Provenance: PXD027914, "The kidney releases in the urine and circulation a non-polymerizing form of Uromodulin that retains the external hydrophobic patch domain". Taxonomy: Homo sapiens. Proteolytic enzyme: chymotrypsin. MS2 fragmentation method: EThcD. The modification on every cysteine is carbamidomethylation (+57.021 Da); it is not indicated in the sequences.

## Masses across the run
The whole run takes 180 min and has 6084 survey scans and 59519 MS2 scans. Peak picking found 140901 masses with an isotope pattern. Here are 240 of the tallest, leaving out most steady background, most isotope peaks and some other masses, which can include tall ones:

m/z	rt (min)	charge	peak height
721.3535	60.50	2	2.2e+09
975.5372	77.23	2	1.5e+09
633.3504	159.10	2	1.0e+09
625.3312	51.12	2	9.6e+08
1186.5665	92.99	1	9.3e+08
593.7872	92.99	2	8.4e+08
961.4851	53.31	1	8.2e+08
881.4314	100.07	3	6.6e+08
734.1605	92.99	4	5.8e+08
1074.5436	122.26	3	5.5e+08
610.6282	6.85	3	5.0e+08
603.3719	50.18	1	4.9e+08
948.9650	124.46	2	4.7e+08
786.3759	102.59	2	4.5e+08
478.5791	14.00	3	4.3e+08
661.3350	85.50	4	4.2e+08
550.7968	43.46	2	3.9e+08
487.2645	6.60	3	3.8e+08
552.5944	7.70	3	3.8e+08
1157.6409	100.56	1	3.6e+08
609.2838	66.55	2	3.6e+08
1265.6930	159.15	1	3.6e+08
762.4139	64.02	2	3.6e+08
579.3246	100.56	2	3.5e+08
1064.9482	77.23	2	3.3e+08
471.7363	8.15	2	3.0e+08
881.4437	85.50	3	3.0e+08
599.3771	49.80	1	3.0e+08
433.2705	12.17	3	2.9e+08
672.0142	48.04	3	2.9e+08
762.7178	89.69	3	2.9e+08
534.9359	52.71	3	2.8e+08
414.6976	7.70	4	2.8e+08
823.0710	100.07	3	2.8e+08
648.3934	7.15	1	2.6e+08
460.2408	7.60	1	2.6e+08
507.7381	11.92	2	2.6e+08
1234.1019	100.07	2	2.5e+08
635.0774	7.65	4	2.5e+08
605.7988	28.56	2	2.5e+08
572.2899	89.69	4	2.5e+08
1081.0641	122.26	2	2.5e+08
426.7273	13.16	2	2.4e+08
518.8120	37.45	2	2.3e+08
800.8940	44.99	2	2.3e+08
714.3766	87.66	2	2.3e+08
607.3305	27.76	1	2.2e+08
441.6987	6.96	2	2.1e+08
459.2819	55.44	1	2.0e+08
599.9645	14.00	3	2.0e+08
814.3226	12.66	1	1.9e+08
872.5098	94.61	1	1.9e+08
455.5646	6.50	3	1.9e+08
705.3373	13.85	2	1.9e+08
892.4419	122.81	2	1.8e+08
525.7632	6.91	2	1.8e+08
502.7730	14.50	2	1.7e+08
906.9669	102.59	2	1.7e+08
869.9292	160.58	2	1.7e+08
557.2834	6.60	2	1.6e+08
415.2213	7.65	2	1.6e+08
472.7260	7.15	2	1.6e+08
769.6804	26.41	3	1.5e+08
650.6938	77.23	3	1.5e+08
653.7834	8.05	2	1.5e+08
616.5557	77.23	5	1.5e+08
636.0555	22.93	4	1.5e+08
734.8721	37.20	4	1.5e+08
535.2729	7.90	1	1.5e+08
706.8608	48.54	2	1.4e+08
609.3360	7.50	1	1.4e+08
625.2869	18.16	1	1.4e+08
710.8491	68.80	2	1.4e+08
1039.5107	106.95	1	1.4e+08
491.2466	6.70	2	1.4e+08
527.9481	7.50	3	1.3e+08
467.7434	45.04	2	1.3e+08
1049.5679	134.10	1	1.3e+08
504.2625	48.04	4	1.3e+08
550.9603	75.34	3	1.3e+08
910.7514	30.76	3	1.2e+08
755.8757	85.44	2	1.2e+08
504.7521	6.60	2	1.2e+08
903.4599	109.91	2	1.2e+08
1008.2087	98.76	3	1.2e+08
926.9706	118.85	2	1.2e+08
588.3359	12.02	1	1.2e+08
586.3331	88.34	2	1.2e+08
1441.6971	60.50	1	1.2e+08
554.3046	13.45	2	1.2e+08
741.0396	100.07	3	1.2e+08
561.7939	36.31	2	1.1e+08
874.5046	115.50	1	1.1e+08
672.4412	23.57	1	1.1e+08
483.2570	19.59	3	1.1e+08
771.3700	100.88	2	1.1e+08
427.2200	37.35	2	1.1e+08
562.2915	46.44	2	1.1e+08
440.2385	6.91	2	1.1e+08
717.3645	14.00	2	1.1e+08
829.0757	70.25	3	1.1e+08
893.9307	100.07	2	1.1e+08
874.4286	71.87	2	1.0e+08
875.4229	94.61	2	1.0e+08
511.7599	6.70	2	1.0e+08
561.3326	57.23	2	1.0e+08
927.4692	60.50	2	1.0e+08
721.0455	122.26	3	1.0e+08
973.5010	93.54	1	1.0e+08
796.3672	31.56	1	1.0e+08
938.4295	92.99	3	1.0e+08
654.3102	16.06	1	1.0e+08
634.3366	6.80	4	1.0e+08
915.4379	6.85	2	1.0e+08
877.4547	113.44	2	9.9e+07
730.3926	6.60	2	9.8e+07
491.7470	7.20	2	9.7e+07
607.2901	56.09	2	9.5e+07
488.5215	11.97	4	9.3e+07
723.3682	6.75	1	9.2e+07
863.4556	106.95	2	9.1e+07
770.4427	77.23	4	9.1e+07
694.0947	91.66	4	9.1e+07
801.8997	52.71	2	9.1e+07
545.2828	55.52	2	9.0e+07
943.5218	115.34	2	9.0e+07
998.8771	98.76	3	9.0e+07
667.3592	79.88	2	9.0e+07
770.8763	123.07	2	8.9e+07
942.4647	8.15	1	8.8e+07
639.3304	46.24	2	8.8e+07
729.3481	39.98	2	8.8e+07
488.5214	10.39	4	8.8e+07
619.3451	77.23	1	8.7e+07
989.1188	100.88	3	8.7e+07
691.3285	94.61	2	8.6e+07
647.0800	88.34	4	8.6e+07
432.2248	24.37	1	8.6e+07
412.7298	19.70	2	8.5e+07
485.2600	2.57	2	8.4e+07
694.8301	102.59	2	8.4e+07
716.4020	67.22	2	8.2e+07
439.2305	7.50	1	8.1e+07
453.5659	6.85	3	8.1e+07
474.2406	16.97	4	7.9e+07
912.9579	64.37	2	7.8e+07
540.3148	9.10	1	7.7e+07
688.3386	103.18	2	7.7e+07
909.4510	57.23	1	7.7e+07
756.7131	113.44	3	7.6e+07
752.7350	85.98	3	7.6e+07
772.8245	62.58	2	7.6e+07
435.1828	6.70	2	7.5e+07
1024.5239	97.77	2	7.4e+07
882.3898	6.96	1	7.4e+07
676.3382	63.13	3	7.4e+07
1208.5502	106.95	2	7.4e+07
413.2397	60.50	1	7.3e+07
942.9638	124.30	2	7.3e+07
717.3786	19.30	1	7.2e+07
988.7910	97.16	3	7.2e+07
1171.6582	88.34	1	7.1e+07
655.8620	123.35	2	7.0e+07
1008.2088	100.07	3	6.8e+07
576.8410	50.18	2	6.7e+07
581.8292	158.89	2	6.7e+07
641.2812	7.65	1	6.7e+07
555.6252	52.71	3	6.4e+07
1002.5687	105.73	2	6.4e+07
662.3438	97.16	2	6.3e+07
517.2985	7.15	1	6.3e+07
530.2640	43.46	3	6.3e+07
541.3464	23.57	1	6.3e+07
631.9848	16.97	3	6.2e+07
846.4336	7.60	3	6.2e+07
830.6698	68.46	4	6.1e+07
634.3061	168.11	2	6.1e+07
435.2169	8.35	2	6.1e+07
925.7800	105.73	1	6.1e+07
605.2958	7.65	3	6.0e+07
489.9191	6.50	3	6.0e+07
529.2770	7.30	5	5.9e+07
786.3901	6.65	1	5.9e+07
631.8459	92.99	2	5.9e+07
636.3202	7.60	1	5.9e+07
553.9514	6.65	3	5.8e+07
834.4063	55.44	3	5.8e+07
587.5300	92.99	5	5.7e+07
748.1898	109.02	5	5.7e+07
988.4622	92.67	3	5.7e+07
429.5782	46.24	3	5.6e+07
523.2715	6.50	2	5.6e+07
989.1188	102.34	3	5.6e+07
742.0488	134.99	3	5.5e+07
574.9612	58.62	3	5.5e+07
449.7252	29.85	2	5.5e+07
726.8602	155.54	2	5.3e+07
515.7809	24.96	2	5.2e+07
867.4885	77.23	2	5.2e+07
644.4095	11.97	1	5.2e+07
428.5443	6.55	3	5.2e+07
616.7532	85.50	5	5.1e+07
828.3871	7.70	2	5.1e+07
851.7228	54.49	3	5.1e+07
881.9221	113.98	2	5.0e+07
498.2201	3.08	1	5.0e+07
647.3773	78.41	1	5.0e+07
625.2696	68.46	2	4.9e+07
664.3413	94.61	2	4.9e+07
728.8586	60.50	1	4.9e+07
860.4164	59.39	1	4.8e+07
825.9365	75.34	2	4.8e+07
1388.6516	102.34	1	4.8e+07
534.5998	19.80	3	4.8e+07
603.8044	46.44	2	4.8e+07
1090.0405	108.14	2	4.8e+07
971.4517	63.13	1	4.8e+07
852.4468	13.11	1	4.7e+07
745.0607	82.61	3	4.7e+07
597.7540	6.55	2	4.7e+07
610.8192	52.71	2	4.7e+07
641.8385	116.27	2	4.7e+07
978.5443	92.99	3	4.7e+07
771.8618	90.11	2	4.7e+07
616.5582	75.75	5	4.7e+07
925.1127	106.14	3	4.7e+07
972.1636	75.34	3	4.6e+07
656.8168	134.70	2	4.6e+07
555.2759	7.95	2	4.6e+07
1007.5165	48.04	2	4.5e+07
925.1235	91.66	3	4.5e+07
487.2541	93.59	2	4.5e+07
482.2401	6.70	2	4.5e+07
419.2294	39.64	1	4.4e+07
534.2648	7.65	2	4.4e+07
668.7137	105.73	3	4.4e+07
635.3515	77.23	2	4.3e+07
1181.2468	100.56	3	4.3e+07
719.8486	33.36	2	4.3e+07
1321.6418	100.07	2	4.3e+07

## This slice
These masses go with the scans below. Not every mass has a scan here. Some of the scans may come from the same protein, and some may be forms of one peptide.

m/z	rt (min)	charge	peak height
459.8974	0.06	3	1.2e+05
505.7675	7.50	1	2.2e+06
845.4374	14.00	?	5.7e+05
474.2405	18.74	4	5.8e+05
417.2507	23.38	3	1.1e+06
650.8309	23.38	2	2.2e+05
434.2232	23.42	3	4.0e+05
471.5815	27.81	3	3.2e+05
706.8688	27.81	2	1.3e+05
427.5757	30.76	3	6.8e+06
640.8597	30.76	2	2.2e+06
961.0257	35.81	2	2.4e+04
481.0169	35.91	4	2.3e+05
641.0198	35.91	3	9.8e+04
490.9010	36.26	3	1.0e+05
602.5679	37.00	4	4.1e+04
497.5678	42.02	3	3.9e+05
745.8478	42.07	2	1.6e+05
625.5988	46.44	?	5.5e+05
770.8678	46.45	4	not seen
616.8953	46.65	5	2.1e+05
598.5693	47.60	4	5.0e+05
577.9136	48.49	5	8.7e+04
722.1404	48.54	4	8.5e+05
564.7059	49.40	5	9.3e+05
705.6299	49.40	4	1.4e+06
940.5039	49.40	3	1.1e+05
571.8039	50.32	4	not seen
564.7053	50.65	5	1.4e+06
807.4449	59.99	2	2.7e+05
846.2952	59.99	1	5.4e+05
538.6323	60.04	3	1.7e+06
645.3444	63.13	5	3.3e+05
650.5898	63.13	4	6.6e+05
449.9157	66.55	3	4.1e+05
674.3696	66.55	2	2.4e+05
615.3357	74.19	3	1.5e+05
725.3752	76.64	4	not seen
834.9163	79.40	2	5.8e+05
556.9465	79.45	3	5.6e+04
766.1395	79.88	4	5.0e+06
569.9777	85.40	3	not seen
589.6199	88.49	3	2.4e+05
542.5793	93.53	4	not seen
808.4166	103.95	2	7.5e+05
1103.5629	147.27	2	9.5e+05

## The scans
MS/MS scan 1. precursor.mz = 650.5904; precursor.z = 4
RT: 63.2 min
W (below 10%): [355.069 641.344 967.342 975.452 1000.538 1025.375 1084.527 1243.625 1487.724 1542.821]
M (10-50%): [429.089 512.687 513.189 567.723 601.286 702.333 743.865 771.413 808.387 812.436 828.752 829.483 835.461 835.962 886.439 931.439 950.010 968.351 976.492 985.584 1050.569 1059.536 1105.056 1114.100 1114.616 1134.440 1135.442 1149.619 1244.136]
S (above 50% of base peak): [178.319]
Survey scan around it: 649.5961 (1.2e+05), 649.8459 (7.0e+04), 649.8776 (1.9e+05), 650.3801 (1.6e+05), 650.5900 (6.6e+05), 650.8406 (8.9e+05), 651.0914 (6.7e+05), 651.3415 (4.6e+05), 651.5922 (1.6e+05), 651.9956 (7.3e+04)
Candidate peptides:
- VYLEPLPRELPCGKTQTVQAHY | 99%
From: Alpha-2-macroglobulin (A2M, Q7SIH1, Bos taurus), a common contaminant
Peak identities:
- z5, 601.286
- z6, 702.333
- z13++, 743.865
- c13++, 771.413
- z14++, 808.387
- c21+++, 812.436
- z21+++, 828.752
- c7, 829.483
- c14++, 835.461
- c14++ isotope, 835.962
- z15++, 886.439
- z8, 931.439
- c16++, 950.010
- c8, 985.584
- c17++, 1000.538
- z9, 1059.536
- c19++, 1114.100
- c20++, 1149.619
- z13+H, 1487.724

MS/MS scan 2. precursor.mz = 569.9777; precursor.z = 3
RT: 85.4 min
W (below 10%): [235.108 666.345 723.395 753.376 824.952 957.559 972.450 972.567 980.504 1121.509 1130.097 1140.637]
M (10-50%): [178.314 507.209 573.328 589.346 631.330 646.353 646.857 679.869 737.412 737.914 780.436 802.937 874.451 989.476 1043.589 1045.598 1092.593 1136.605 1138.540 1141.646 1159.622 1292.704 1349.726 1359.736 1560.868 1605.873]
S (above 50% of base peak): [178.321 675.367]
Candidate peptides:
- SFVTVDSNLRRGIPF | 99%
From: Alpha-2-macroglobulin (A2M, Q7SIH1, Bos taurus), a common contaminant
Peak identities:
- b2, 235.108
- z5, 573.328
- y5, 589.346
- c11++, 646.857
- c6, 666.345
- c12++, 675.367
- z12++, 679.869
- b13++, 723.395
- y13++, 737.412
- y13++ isotope, 737.914
- c7, 753.376
- c14++, 780.436
- z14++, 802.937
- z8+H, 957.559
- y8, 972.567
- c9, 980.504
- z9, 1043.589
- c10, 1136.605
- z10+H, 1159.622
- c11, 1292.704
- c12, 1349.726
- z12+H, 1359.736
- z14+H, 1605.873

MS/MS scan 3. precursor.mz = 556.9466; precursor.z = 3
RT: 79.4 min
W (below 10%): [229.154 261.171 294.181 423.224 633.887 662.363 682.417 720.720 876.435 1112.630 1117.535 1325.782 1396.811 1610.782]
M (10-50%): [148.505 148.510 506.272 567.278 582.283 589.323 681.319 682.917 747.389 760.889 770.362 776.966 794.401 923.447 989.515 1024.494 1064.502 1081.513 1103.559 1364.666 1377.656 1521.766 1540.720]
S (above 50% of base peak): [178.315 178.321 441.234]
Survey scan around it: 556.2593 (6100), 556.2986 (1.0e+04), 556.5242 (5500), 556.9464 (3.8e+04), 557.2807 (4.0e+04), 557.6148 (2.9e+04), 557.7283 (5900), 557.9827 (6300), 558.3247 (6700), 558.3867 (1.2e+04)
Candidate peptides:
- IYDASNLETGVPSRF | 99%
From: Immunoglobulin kappa variable 1-33 (IGKV1-33, P01594)
Peak identities:
- c2, 294.181
- y4, 506.272
- c5, 567.278
- z5, 589.323
- y6, 662.363
- c6, 681.319
- z7, 747.389
- c14++, 760.889
- z14++, 770.362
- c7, 794.401
- z8, 876.435
- c8, 923.447
- z9, 989.515
- c9, 1024.494
- c10, 1081.513
- z10, 1103.559
- c13, 1364.666
- z13+H, 1377.656
- z14+H, 1540.720

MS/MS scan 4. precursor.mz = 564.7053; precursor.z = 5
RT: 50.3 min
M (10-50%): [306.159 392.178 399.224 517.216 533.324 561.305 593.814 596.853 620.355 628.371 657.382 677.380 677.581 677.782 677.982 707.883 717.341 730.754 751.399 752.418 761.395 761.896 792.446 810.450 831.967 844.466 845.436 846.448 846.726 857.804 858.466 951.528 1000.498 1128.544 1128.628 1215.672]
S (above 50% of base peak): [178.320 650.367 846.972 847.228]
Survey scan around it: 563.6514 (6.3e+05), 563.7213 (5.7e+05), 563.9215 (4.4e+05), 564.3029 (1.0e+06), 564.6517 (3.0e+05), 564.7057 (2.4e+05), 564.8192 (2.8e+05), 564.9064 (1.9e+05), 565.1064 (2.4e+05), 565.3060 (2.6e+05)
Candidate peptides:
- EGSTVPEKKTPKSPVGVQPILNEHTF | 60%
From: Haptoglobin (HP, P00738), if the peptide is right
Peak identities:
- c4, 392.178
- z4, 517.216
- p-NH3^5, 561.305
- c12++, 650.367
- c7, 717.341
- c21+++, 730.754
- z14++, 761.395
- z14++ isotope, 761.896
- z22+++, 810.450
- c8, 845.436

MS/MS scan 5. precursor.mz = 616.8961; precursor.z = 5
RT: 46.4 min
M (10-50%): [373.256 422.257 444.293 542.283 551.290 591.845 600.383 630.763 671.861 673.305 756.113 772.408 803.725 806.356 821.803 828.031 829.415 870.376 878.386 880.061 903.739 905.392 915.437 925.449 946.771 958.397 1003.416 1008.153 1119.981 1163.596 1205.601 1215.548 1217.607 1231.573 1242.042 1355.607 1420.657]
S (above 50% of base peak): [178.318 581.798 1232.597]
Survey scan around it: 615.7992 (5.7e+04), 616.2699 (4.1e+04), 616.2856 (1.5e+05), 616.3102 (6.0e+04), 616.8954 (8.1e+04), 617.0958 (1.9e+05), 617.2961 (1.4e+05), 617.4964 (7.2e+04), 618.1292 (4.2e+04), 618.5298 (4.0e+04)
Candidate peptides:
- INKAVGDKLPECEADDGCPKPPEIAHGY | 90%
From: Haptoglobin (HP, P00738)
Peak identities:
- c3, 373.256
- c8++, 422.257
- c4, 444.293
- c11++, 591.845
- c6, 600.383
- c12++, 671.861
- z6, 673.305
- c22+++, 803.725
- z22+++, 828.031
- c15++, 829.415
- z16++, 870.376
- y16++, 878.386
- z24+++, 880.061
- z25+++, 903.739
- c17++, 915.437
- y17++, 958.397
- z20++, 1119.981

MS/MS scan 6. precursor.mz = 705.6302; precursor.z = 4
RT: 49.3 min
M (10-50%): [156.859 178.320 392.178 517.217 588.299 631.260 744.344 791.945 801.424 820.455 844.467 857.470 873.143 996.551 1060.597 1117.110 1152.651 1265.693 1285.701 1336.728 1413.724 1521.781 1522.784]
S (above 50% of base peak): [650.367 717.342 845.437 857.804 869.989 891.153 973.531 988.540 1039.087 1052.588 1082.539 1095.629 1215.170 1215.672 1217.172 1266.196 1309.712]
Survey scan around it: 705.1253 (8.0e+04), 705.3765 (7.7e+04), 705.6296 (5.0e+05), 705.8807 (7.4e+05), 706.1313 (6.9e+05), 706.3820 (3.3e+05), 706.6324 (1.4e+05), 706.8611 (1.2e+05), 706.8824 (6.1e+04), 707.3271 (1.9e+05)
Candidate peptides:
- EGSTVPEKKTPKSPVGVQPILNEHTF | 99%
From: Haptoglobin (HP, P00738)
Peak identities:
- c4, 392.178
- z4, 517.217
- c6, 588.299
- z5, 631.260
- c12++, 650.367
- c7, 717.342
- z6, 744.344
- c15++, 791.945
- c16++, 820.455
- c8, 845.437
- c24+++, 857.470
- c24+++ isotope, 857.804
- c17++, 869.989
- z24+++, 873.143
- c25+++, 891.153
- c9, 973.531
- z18++, 988.540
- y18++, 996.551
- c20++, 1039.087
- z19++, 1052.588
- y19++, 1060.597
- z9, 1082.539
- c21++, 1095.629
- z20++, 1117.110
- c22++, 1152.651
- z22++, 1215.170
- z22++ isotope, 1215.672
- c23++, 1217.172
- z23++, 1265.693
- z23++ isotope, 1266.196
- c24++, 1285.701
- y25-H2O++, 1336.728
- z14, 1521.781
- z14+H, 1522.784

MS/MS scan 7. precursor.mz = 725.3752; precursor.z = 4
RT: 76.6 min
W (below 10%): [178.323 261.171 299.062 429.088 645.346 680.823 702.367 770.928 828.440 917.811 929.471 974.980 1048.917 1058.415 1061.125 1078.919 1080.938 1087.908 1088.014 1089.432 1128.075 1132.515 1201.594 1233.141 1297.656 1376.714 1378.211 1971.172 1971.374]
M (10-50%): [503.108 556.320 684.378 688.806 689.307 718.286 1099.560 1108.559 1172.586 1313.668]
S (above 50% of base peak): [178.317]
Candidate peptides:
- QQKPGQAPVLVVYDDSDRPSGIPERF | 90%
From: Immunoglobulin lambda variable 3-21 (IGLV3-21, P80748)
Peak identities:
- c5, 556.320
- z5, 645.346
- c6, 684.378
- z6, 702.367
- c14++, 770.928
- c15++, 828.440
- c17++, 929.471
- z17++, 974.980
- c20++, 1099.560
- z20++, 1108.559
- c21++, 1128.075
- z21++, 1172.586
- c23++, 1233.141
- c24++, 1297.656
- z24++, 1313.668
- y25-H2O++, 1376.714

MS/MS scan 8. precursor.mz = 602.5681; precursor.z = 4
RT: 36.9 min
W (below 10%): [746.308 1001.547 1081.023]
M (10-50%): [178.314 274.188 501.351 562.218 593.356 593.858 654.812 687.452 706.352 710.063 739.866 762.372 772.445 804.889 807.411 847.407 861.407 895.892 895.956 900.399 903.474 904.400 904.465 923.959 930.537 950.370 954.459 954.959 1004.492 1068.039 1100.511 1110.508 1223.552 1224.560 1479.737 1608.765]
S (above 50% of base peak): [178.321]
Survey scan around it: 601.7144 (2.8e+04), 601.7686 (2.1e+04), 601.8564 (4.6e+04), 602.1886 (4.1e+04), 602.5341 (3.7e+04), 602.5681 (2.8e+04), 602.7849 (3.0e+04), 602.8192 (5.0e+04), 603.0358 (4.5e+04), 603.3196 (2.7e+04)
Candidate peptides:
- KQKVSVNERVM(ox)PICLPSKDY | 90%
From: Haptoglobin (HP, P00738)
Peak identities:
- c2, 274.188
- c4, 501.351
- c10++, 593.356
- c6, 687.452
- z6, 706.352
- c18+++, 710.063
- z12++, 739.866
- z14++, 861.407
- c8, 930.537
- z16++, 954.459
- z16++ isotope, 954.959
- z18++, 1068.039
- z10, 1223.552
- z10+H, 1224.560
- z12+H, 1479.737

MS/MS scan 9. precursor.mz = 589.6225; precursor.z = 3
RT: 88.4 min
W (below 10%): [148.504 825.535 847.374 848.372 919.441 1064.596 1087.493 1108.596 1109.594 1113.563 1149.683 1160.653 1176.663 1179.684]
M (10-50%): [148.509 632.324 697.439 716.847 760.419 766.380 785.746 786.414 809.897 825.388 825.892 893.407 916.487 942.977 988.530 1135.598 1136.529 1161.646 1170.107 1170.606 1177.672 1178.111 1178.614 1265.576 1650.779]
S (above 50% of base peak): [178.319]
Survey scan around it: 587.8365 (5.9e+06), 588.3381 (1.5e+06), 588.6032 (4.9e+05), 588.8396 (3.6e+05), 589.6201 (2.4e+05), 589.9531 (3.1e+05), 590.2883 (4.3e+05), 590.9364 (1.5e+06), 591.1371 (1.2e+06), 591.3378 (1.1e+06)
Candidate peptides:
- TDVVAEKDLFHCVSF | 99%
From: Alpha-2-macroglobulin (A2M, Q7SIH1, Bos taurus), a common contaminant
Peak identities:
- c6, 632.324
- c12++, 716.847
- c7, 760.419
- c13++, 766.380
- c14++, 809.897
- z14++, 825.388
- z14++ isotope, 825.892
- z7, 893.407
- c9, 988.530
- c10, 1135.598
- z9, 1136.529
- z10, 1265.576
- z14+H, 1650.779

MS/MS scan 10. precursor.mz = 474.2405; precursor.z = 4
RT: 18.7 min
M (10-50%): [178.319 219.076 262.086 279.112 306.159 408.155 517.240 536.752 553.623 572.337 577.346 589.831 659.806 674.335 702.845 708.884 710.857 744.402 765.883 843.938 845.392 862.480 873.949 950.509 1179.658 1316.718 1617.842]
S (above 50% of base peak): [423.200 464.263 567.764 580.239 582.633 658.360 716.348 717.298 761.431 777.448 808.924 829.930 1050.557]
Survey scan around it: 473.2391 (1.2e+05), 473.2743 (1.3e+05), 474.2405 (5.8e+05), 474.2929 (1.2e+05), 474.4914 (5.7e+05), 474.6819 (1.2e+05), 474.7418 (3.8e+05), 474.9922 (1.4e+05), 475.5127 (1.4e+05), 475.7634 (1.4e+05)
Candidate peptides:
- TCEATHKTSTSPIVKSF | 99%
Peak identities:
- b2, 262.086
- c2, 279.112
- c3, 408.155
- c7++, 423.200
- z4, 464.263
- c9++, 517.240
- c15+++, 553.623
- c10++, 567.764
- z5, 577.346
- c5, 580.239
- c16+++, 582.633
- z11++, 589.831
- z12++, 658.360
- c12++, 659.806
- z13++, 708.884
- c13++, 716.348
- c6, 717.298
- z14++, 744.402
- z7, 761.431
- c14++, 765.883
- y7, 777.448
- z15++, 808.924
- c15++, 829.930
- c7, 845.392
- z8, 862.480
- z10, 1050.557
- z11+H, 1179.658
- z12+H, 1316.718
- z15+H, 1617.842

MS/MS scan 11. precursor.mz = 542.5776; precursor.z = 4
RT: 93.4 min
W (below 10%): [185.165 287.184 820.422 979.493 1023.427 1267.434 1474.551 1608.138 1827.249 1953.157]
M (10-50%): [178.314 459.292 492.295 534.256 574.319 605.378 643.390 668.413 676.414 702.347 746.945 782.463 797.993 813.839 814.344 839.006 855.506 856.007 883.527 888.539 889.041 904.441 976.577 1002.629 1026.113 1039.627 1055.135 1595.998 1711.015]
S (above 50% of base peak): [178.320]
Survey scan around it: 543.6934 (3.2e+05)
Candidate peptides:
- TVLQDIPVRDLKPAIVKVY | 99%
From: Alpha-2-macroglobulin (A2M, Q7SIH1, Bos taurus), a common contaminant
Peak identities:
- c4, 459.292
- z4, 492.295
- c5, 574.319
- z5, 605.378
- z11++, 643.390
- c18+++, 668.413
- z6, 676.414
- c13++, 746.945
- c14++, 782.463
- z14++, 797.993
- c15++, 839.006
- z15++, 855.506
- z15++ isotope, 856.007
- c8, 883.527
- c16++, 888.539
- c16++ isotope, 889.041
- c9, 1039.627
- z15+H, 1711.015

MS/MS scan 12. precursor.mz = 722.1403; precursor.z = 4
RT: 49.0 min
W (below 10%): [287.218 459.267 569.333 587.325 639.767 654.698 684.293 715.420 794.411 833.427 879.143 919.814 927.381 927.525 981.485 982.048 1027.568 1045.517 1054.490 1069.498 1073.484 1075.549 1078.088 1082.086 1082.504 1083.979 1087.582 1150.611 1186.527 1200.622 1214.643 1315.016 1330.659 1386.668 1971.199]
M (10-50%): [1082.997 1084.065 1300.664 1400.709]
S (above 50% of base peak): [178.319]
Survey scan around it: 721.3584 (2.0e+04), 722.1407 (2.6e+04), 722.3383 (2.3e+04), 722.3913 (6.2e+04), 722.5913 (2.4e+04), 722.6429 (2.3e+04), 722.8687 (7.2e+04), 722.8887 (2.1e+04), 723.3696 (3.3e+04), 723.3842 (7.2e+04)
Candidate peptides:
- LRDGQKVESGVLTKPVEAETKGAGPATF | 90%
Peak identities:
- c2, 287.218
- c4, 459.267
- c5, 587.325
- c6, 715.420
- z16++, 794.411
- z9, 833.427
- c17++, 927.525
- c19++, 1027.568
- c20++, 1078.088
- c10, 1087.582
- z23++, 1150.611
- z24++, 1214.643
- z26++, 1300.664

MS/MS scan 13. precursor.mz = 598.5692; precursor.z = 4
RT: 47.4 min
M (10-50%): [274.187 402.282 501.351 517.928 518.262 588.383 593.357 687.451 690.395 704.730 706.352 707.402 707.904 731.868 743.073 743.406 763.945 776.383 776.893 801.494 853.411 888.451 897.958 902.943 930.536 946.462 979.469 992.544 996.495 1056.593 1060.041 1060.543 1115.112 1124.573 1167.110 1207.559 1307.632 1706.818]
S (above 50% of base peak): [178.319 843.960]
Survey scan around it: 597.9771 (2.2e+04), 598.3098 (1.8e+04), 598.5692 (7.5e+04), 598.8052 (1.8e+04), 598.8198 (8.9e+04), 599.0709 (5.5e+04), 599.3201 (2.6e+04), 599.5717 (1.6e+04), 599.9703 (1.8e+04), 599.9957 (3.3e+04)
Compared with scan 8, the neutral mass is about 16.00 Da lighter. Recurring here: scan 8's c2, c4, c6, c8, c10++ and z6. Moved by the same mass, divided by the ion's charge: that scan's c18+++ to 704.730, z10 to 1207.559, z12++ to 731.868, z14++ to 853.411, z16++ to 946.462.
Candidate peptides:
- KQKVSVNERVMPICLPSKDY | 99%
From: Haptoglobin (HP, P00738)
Peak identities:
- c2, 274.187
- c3, 402.282
- c4, 501.351
- c5, 588.383
- c10++, 593.357
- c6, 687.451
- c18+++, 704.730
- z6, 706.352
- c12++, 707.402
- c12++ isotope, 707.904
- z12++, 731.868
- c19+++, 743.073
- c19+++ isotope, 743.406
- c13++, 763.945
- c7, 801.494
- c14++, 843.960
- z14++, 853.411
- z15++, 902.943
- c8, 930.536
- z16++, 946.462
- z8, 979.469
- c17++, 992.544
- c18++, 1056.593
- z18++, 1060.041
- z18++ isotope, 1060.543
- z10, 1207.559
- z11+H, 1307.632
- z14+H, 1706.818

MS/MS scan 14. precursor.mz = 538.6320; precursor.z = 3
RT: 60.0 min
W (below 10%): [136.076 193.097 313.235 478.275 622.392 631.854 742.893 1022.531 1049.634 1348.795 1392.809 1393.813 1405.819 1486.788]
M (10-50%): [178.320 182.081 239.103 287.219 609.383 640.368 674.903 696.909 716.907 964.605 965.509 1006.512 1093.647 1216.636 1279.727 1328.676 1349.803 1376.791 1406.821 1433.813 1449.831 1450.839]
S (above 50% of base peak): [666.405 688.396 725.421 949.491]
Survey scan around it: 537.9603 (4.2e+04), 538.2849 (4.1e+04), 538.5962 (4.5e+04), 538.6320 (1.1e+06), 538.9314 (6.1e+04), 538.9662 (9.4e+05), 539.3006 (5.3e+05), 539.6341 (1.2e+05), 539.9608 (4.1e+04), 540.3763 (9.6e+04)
Candidate peptides:
- IRQPPGKGLEWIGY | 99%
From: Immunoglobulin heavy variable 4-59 (IGHV4-59, P01825) (or a close relative)
Peak identities:
- Imm-Y, 136.076
- y1, 182.081
- y2, 239.103
- c2, 287.219
- b4-NH3, 478.275
- c5, 609.383
- b11++, 631.854
- c11++, 640.368
- c6, 666.405
- b12++, 688.396
- c12++, 696.909
- b13++, 716.907
- c13++, 725.421
- z13++, 742.893
- z8, 949.491
- c9, 964.605
- y8, 965.509
- z9, 1006.512
- y9, 1022.531
- c10, 1093.647
- y11, 1216.636
- c11, 1279.727
- z12, 1328.676
- c12, 1392.809
- c12 isotope, 1393.813
- c13, 1449.831

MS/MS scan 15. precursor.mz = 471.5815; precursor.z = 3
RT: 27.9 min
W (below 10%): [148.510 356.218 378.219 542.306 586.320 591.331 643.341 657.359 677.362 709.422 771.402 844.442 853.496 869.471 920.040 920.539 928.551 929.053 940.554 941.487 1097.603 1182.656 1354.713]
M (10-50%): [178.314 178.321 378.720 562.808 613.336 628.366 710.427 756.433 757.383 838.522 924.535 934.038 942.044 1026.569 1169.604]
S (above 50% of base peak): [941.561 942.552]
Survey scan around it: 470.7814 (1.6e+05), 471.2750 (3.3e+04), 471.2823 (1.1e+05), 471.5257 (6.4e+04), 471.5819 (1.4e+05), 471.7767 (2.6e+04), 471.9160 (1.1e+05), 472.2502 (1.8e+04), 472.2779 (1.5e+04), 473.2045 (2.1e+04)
Candidate peptides:
- VEDPKGNRIAQW | 90%
From: Alpha-2-macroglobulin (A2M, Q7SIH1, Bos taurus), a common contaminant
Peak identities:
- c5, 586.320
- c11++, 613.336
- c6, 643.341
- z5, 657.359
- c7, 757.383
- z6, 771.402
- y7, 844.442
- c9, 1026.569
- c10, 1097.603
- z10+H, 1169.604

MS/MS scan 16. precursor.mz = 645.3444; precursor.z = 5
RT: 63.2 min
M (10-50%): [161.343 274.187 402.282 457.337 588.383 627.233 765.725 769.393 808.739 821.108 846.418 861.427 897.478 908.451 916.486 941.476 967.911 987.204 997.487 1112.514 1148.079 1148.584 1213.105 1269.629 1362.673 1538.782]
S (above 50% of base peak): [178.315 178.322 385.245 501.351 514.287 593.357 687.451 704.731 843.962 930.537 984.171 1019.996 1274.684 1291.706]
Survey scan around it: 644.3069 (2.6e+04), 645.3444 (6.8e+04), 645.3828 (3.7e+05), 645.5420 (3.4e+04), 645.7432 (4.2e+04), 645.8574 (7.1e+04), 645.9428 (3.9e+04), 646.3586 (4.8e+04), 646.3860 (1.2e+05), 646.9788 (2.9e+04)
Against scan 13, this peptide measures about 831.44 Da heavier. The peaks in common include scan 13's c3, c4, c5, c6, c8, c10++, c14++ and c18+++.
Candidate peptides:
- KQKVSVNERVMPICLPSKDYAEVGRVGY | 90%
From: Haptoglobin (HP, P00738)
Peak identities:
- c2, 274.187
- c3, 402.282
- c4, 501.351
- c5, 588.383
- c10++, 593.357
- c6, 687.451
- c18+++, 704.731
- z14++, 769.393
- c21+++, 821.108
- c14++, 843.962
- z22+++, 846.418
- z24+++, 908.451
- c8, 930.537
- z25+++, 941.476
- z26+++, 984.171
- z9, 997.487
- z18++, 1019.996
- z10, 1112.514
- y27-H2O++, 1538.782

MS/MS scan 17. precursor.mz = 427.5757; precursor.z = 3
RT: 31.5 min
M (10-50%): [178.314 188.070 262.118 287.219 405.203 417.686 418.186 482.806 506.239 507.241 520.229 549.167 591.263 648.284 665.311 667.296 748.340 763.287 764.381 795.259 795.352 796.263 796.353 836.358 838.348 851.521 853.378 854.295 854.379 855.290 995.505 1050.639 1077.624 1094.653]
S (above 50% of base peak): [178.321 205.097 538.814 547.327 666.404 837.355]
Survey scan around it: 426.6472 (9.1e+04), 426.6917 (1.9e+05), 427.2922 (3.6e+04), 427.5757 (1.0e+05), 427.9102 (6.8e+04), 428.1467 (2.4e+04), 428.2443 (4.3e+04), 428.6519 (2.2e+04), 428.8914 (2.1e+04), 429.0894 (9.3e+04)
Against scan 14, this peptide measures about 333.17 Da lighter. Shared peaks include that scan's c2 and c6. Moved by the same mass: scan 14's z12 to 995.505 (z9 here).
Candidate peptides:
- IRQPPGKGLEW | 99%
From: Immunoglobulin heavy variable 4-59 (IGHV4-59, P01825) (or a close relative)
Peak identities:
- y1, 205.097
- c2, 287.219
- c9++, 482.806
- b10++, 538.814
- c10++, 547.327
- c6, 666.404
- c8, 851.521
- z9, 995.505

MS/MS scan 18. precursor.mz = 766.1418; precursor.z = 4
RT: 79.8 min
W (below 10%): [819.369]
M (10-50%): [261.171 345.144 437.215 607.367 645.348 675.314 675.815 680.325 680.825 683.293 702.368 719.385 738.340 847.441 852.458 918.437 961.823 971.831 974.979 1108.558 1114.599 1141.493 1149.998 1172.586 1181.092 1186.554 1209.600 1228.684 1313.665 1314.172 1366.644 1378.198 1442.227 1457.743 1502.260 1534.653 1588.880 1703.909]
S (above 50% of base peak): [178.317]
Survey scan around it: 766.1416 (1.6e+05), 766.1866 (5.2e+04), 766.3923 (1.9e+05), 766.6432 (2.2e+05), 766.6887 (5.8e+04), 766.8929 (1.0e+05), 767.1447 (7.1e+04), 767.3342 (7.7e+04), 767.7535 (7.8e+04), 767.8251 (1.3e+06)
Against scan 7, the neutral mass is about 163.07 Da heavier. The peaks in common include scan 7's z17++, z20++ and z24++. Moved by the same mass, divided by the ion's charge: that scan's c5 to 719.385 (c6 here), c6 to 847.441 (c7 here), c14++ to 852.458 (c15++ here), c20++ to 1181.092 (c21++ here), c21++ to 1209.600 (c22++ here).
Candidate peptides:
- YQQKPGQAPVLVVYDDSDRPSGIPERF | 90%
From: Immunoglobulin lambda variable 3-21 (IGLV3-21, P80748)
Peak identities:
- c3, 437.215
- z12++, 680.325
- z12++ isotope, 680.825
- c6, 719.385
- z14++, 819.369
- c7, 847.441
- c15++, 852.458
- z16++, 918.437
- c26+++, 971.831
- z17++, 974.979
- z20++, 1108.558
- c10, 1114.599
- b21++, 1172.586
- c21++, 1181.092
- c22++, 1209.600
- z24++, 1313.665
- z24++ isotope, 1314.172
- c14, 1588.880
- c15, 1703.909

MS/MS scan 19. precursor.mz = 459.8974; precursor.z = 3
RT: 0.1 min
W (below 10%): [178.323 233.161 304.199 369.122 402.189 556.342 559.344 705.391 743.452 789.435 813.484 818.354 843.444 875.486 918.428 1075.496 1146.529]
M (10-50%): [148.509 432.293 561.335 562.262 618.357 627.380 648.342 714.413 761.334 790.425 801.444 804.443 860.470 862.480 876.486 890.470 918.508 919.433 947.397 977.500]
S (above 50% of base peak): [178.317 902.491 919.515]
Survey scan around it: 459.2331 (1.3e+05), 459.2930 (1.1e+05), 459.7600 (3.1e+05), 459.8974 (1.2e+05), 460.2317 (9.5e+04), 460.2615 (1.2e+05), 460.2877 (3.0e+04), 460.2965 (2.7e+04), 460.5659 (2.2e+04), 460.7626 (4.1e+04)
Candidate peptides:
- KSAKEGSQGSHVY | 99%
From: Alpha-2-macroglobulin (A2M, Q7SIH1, Bos taurus), a common contaminant
Peak identities:
- c2, 233.161
- c3, 304.199
- z3, 402.189
- c4, 432.293
- c5, 561.335
- y5, 562.262
- c6, 618.357
- c7, 705.391
- z7, 761.334
- z8, 818.354
- c9, 890.470
- z9, 947.397
- c10, 977.500
- z10, 1075.496
- z11, 1146.529

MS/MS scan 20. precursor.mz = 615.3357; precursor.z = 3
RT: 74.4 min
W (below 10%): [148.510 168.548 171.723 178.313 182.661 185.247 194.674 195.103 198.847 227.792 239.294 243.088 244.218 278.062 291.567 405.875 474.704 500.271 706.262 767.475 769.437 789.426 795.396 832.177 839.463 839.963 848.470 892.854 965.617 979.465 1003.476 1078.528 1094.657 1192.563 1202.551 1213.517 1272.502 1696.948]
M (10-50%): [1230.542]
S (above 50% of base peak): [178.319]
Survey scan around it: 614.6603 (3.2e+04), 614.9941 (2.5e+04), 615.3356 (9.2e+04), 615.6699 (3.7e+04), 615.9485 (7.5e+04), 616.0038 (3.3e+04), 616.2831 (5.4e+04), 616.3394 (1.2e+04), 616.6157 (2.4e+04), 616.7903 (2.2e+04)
Candidate peptides:
- SLKLPPNVVEESARASF | 90%
From: Alpha-2-macroglobulin (A2M, Q7SIH1, Bos taurus), a common contaminant
Peak identities:
- c7, 767.475
- c14++, 769.437
- b16++, 839.963
- c16++, 848.470
- c9, 965.617
- z9, 979.465
- z10, 1078.528
- c10, 1094.657
- z11, 1192.563

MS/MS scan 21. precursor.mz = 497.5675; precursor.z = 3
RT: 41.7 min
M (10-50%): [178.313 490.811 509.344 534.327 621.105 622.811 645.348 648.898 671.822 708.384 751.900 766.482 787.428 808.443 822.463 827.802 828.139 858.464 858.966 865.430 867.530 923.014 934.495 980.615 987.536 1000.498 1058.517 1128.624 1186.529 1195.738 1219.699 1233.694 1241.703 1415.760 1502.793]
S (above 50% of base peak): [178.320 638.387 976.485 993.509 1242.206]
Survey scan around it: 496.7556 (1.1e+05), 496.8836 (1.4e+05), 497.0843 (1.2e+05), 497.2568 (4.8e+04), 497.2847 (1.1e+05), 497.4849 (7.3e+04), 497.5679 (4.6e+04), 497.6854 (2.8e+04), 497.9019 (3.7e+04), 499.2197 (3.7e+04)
Candidate peptides:
- DDSDRPSGIPERF | 90%
From: Immunoglobulin lambda variable 3-21 (IGLV3-21, P80748)
Peak identities:
- z11++, 622.811
- z5, 645.348
- c12++, 671.822
- c11, 1186.529

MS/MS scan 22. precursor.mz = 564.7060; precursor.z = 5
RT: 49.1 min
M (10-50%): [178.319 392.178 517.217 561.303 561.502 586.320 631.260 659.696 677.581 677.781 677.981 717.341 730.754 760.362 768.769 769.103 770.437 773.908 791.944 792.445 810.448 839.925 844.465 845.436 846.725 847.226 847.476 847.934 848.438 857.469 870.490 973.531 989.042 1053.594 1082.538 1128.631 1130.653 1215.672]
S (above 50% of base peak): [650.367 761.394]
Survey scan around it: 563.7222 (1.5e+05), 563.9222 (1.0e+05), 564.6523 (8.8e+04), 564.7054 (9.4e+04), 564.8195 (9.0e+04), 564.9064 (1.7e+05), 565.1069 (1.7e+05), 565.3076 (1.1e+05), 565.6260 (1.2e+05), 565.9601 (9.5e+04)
Same neutral mass as scan 6, in a different charge state and at about the same time. Recurring here: that scan's c8, c9, c12++, c15++, c24+++, z4, z5 and z9.
Candidate peptides:
- EGSTVPEKKTPKSPVGVQPILNEHTF | 90%
From: Haptoglobin (HP, P00738)
Peak identities:
- c4, 392.178
- z4, 517.217
- p-NH3^5, 561.303
- p-NH3^5 isotope, 561.502
- c11++, 586.320
- z5, 631.260
- c12++, 650.367
- c7, 717.341
- c21+++, 730.754
- y6, 760.362
- z14++, 761.394
- c22+++, 768.769
- c22+++ isotope, 769.103
- c15++, 791.944
- c15++ isotope, 792.445
- z22+++, 810.448
- c8, 845.436
- c24+++, 857.469
- c9, 973.531
- z9, 1082.538

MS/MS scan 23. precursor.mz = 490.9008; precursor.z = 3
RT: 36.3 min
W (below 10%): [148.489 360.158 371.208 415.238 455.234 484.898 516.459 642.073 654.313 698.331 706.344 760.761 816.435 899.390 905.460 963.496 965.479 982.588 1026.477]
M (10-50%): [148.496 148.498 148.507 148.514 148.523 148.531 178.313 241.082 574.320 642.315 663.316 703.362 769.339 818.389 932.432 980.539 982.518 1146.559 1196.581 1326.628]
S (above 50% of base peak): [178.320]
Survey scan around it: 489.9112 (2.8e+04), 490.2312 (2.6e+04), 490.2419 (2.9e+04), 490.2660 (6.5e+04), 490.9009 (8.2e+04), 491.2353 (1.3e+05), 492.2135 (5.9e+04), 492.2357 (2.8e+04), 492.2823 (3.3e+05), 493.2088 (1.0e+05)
Candidate peptides:
- EEAVKEDNTIHW | 99%
From: Alpha-2-macroglobulin (A2M, Q7SIH1, Bos taurus), a common contaminant
Peak identities:
- b2-H2O, 241.082
- p-H2O+++, 484.898
- c5, 574.320
- c11++, 642.315
- z5, 654.313
- z11++, 663.316
- c6, 703.362
- z6, 769.339
- c7, 818.389
- z7+H, 899.390
- c8, 932.432
- z8, 1026.477
- c10, 1146.559
- z10, 1196.581
- z11+H, 1326.628

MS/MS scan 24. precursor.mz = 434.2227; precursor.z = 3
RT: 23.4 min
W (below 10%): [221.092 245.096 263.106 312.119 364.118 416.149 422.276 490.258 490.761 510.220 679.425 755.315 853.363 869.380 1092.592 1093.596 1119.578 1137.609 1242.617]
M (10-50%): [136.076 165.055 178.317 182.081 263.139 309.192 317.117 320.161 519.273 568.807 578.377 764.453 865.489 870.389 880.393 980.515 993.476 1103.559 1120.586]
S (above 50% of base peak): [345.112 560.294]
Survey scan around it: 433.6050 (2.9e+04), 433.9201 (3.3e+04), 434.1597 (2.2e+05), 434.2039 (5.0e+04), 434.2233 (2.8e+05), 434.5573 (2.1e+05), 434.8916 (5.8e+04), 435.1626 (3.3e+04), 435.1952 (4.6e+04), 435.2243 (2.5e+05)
Candidate peptides:
- YKLRTEGDGVY | 99%
From: Haptoglobin (HP, P00738)
Peak identities:
- Imm-Y, 136.076
- y1, 182.081
- y2-H2O, 263.139
- c2, 309.192
- y3-H2O, 320.161
- c3, 422.276
- c8++, 490.761
- y5, 510.220
- c9++, 519.273
- b10++, 560.294
- c10++, 568.807
- c4, 578.377
- c5, 679.425
- c7, 865.489
- z8, 880.393
- c8, 980.515
- z9, 993.476
- b10, 1119.578

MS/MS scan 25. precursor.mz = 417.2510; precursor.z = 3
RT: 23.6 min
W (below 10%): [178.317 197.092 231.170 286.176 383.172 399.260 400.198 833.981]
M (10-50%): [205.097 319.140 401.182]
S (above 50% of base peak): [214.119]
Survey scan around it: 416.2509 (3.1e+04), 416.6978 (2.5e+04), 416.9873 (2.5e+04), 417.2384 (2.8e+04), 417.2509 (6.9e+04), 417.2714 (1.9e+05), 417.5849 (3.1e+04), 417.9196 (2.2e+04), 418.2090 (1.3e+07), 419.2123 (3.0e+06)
Candidate peptides:
- SITTTKIKGTSL | 60%
From: Alpha-2-macroglobulin (A2M, Q7SIH1, Bos taurus), a common contaminant, if the peptide is right
Peak identities: none made

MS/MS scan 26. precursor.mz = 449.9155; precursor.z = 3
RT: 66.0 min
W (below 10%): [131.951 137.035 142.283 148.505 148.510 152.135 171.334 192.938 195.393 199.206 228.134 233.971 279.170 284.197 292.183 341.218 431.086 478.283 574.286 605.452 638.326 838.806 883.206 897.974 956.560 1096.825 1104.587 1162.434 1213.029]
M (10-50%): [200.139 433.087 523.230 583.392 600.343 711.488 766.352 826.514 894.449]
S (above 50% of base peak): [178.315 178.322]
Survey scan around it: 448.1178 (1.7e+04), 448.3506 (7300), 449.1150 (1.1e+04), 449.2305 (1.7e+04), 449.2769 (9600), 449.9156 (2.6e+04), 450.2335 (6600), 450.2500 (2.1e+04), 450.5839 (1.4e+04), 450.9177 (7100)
Candidate peptides:
- NILPKKDEFPF | 99%
From: Alpha-2-macroglobulin (A2M, Q7SIH1, Bos taurus), a common contaminant
Peak identities:
- a2, 200.139
- b2, 228.134
- b3, 341.218
- c8++, 478.283
- z4, 523.230
- c5, 583.392
- c10++, 600.343
- c6, 711.488
- z6, 766.352
- c7, 826.514
- z7, 894.449
- z9, 1104.587

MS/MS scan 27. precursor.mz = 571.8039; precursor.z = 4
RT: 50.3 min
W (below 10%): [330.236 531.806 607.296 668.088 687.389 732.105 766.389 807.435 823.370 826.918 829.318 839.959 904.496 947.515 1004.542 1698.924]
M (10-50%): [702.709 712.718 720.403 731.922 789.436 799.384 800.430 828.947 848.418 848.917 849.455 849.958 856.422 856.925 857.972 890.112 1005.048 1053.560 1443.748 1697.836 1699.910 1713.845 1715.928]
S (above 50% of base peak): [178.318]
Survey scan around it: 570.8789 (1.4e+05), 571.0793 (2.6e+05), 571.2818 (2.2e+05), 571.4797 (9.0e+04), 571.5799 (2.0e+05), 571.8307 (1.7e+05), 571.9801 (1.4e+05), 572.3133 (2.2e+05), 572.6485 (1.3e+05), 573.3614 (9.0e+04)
Candidate peptides:
- YNPSLKSRVTISVDTSKNQF | 90%
From: Immunoglobulin heavy variable 4-59 (IGHV4-59, P01825) (or a close relative)
Peak identities:
- c9++, 531.806
- z5, 607.296
- c19+++, 712.718
- c6, 720.403
- c13++, 731.922
- c14++, 789.436
- c7, 807.435
- z7, 823.370
- c15++, 839.959
- c17++, 947.515
- c18++, 1004.542
- c18++ isotope, 1005.048

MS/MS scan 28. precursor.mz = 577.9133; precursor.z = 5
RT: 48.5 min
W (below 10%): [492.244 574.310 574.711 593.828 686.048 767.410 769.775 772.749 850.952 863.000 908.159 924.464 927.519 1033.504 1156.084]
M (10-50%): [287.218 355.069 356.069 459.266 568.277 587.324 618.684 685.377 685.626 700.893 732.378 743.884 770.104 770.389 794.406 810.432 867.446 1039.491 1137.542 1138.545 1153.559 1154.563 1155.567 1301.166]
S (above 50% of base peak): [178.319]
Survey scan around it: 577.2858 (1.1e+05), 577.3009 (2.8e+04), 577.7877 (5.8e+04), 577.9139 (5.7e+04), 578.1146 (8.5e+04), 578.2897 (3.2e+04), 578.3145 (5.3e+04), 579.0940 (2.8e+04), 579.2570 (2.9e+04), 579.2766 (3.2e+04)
The same neutral mass as scan 12, in a different charge state. Shared peaks include that scan's c2, c4, c5, c17++ and z16++.
Candidate peptides:
- LRDGQKVESGVLTKPVEAETKGAGPATF | 90%
Peak identities:
- c2, 287.218
- c4, 459.266
- y5, 492.244
- p-H2O^5, 574.310
- c5, 587.324
- c11++, 593.828
- c17+++, 618.684
- c19+++, 685.377
- c13++, 700.893
- z8, 732.378
- z15++, 743.884
- z23+++, 767.410
- y23+++, 772.749
- z16++, 794.406
- z17++, 850.952
- c16++, 863.000
- z26+++, 867.446
- c17++, 927.519
- z11, 1033.504

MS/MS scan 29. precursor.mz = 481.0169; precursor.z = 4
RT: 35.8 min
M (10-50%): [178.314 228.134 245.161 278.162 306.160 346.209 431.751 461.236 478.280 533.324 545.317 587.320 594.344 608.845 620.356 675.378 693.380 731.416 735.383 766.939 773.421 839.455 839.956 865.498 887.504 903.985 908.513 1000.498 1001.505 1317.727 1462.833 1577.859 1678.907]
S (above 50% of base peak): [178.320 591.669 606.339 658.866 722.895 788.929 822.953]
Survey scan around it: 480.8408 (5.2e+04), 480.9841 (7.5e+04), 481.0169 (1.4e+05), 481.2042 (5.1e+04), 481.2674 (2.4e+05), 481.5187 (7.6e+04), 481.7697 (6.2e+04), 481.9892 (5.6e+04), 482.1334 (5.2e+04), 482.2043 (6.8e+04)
Candidate peptides:
- VQTDKPIYKPEQTVKF | 99%
From: Alpha-2-macroglobulin (A2M, Q7SIH1, Bos taurus), a common contaminant
Peak identities:
- b2, 228.134
- c2, 245.161
- z2, 278.162
- c3, 346.209
- c4, 461.236
- z4, 478.280
- c15+++, 591.669
- c10++, 594.344
- z5, 606.339
- c11++, 658.866
- y11++, 675.378
- c12++, 722.895
- z12++, 731.416
- z6, 735.383
- c13++, 773.421
- z13++, 788.929
- c14++, 822.953
- z14++, 839.455
- z14++ isotope, 839.956
- z12+H, 1462.833
- z13+H, 1577.859
- z14+H, 1678.907

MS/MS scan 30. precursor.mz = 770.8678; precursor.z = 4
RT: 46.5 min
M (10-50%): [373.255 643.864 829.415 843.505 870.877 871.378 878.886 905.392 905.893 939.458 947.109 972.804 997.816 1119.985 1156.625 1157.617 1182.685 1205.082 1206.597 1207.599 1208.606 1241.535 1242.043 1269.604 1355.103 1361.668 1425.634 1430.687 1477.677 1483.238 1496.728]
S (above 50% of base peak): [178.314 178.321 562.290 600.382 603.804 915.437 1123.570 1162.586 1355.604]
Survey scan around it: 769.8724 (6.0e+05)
The same neutral mass as scan 5, at another charge and at about the same time. Shared peaks include that scan's c3, c6, c15++, c17++ and z20++.
Candidate peptides:
- INKAVGDKLPECEADDGCPKPPEIAHGY | 90%
From: Haptoglobin (HP, P00738)
Peak identities:
- c3, 373.255
- c6, 600.382
- c15++, 829.415
- c8, 843.505
- c17++, 915.437
- c27+++, 972.804
- z20++, 1119.985
- c11, 1182.685
- c22++, 1205.082
- z22++, 1241.535
- z22++ isotope, 1242.043
- c23++, 1269.604
- z25++, 1355.103
- z25++ isotope, 1355.604
- c25++, 1361.668

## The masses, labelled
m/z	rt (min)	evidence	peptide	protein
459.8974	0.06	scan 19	KSAKEGSQGSHVY	A2M of Bos taurus, a contaminant
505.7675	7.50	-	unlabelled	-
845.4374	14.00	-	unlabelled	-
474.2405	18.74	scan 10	TCEATHKTSTSPIVKSF	-
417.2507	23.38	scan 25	SITTTKIKGTSL (uncertain)	A2M of Bos taurus, a contaminant, if the peptide is right
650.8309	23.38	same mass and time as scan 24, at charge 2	YKLRTEGDGVY	HP
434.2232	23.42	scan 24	YKLRTEGDGVY	HP
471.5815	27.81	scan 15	VEDPKGNRIAQW	A2M of Bos taurus, a contaminant
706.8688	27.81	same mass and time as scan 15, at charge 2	VEDPKGNRIAQW	A2M of Bos taurus, a contaminant
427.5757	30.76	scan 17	IRQPPGKGLEW	IGHV4-59 (or a close relative)
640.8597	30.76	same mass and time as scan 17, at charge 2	IRQPPGKGLEW	IGHV4-59 (or a close relative)
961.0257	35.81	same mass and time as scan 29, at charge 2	VQTDKPIYKPEQTVKF	A2M of Bos taurus, a contaminant
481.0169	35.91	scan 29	VQTDKPIYKPEQTVKF	A2M of Bos taurus, a contaminant
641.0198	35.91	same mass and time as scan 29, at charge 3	VQTDKPIYKPEQTVKF	A2M of Bos taurus, a contaminant
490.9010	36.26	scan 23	EEAVKEDNTIHW	A2M of Bos taurus, a contaminant
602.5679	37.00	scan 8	KQKVSVNERVM(ox)PICLPSKDY	HP
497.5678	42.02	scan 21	DDSDRPSGIPERF	IGLV3-21
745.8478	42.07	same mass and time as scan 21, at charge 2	DDSDRPSGIPERF	IGLV3-21
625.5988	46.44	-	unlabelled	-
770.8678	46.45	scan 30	INKAVGDKLPECEADDGCPKPPEIAHGY	HP
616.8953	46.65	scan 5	INKAVGDKLPECEADDGCPKPPEIAHGY	HP
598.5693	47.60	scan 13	KQKVSVNERVMPICLPSKDY	HP
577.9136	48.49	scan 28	LRDGQKVESGVLTKPVEAETKGAGPATF	-
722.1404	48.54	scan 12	LRDGQKVESGVLTKPVEAETKGAGPATF	-
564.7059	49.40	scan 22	EGSTVPEKKTPKSPVGVQPILNEHTF	HP
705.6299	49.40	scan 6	EGSTVPEKKTPKSPVGVQPILNEHTF	HP
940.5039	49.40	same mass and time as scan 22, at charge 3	EGSTVPEKKTPKSPVGVQPILNEHTF	HP
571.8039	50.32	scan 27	YNPSLKSRVTISVDTSKNQF	IGHV4-59 (or a close relative)
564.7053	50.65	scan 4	EGSTVPEKKTPKSPVGVQPILNEHTF (uncertain)	HP, if the peptide is right
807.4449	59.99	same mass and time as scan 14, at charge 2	IRQPPGKGLEWIGY	IGHV4-59 (or a close relative)
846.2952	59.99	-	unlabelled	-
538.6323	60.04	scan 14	IRQPPGKGLEWIGY	IGHV4-59 (or a close relative)
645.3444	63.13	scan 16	KQKVSVNERVMPICLPSKDYAEVGRVGY	HP
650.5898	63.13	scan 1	VYLEPLPRELPCGKTQTVQAHY	A2M of Bos taurus, a contaminant
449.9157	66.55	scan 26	NILPKKDEFPF	A2M of Bos taurus, a contaminant
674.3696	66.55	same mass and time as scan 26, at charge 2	NILPKKDEFPF	A2M of Bos taurus, a contaminant
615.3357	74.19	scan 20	SLKLPPNVVEESARASF	A2M of Bos taurus, a contaminant
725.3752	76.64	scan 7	QQKPGQAPVLVVYDDSDRPSGIPERF	IGLV3-21
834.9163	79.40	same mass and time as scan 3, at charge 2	IYDASNLETGVPSRF	IGKV1-33
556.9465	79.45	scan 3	IYDASNLETGVPSRF	IGKV1-33
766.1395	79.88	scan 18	YQQKPGQAPVLVVYDDSDRPSGIPERF	IGLV3-21
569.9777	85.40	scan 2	SFVTVDSNLRRGIPF	A2M of Bos taurus, a contaminant
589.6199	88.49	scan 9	TDVVAEKDLFHCVSF	A2M of Bos taurus, a contaminant
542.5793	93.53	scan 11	TVLQDIPVRDLKPAIVKVY	A2M of Bos taurus, a contaminant
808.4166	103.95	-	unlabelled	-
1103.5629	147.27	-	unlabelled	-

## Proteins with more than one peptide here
- Scans 1, 2, 9, 11, 15, 19, 20, 23, 26 and 29: 10 peptides of Alpha-2-macroglobulin (A2M, Q7SIH1, Bos taurus), a common contaminant. These scans cover residues 75-89, 131-146, 167-178, 351-365, 459-480, 969-985, 1170-1182, 1209-1220, 1368-1378 and 1468-1486 of its 1510 residues. Scan 25 may belong here too.
- Scans 5, 6, 8, 13, 16, 22, 24 and 30: 5 peptides of Haptoglobin (HP, P00738). These scans cover residues 56-66, 75-102, 253-280 and 314-339 of its 406 residues. Scan 4 may belong here too.
- Scans 7, 18 and 21: 3 peptides of Immunoglobulin lambda variable 3-21 (IGLV3-21, P80748). These scans cover residues 54-80 of its 117 residues.
- Scans 14, 17 and 27: 3 peptides of Immunoglobulin heavy variable 4-59 (IGHV4-59, P01825). These scans cover residues 56-69 and 78-97 of its 116 residues. Each could also come from a close relative.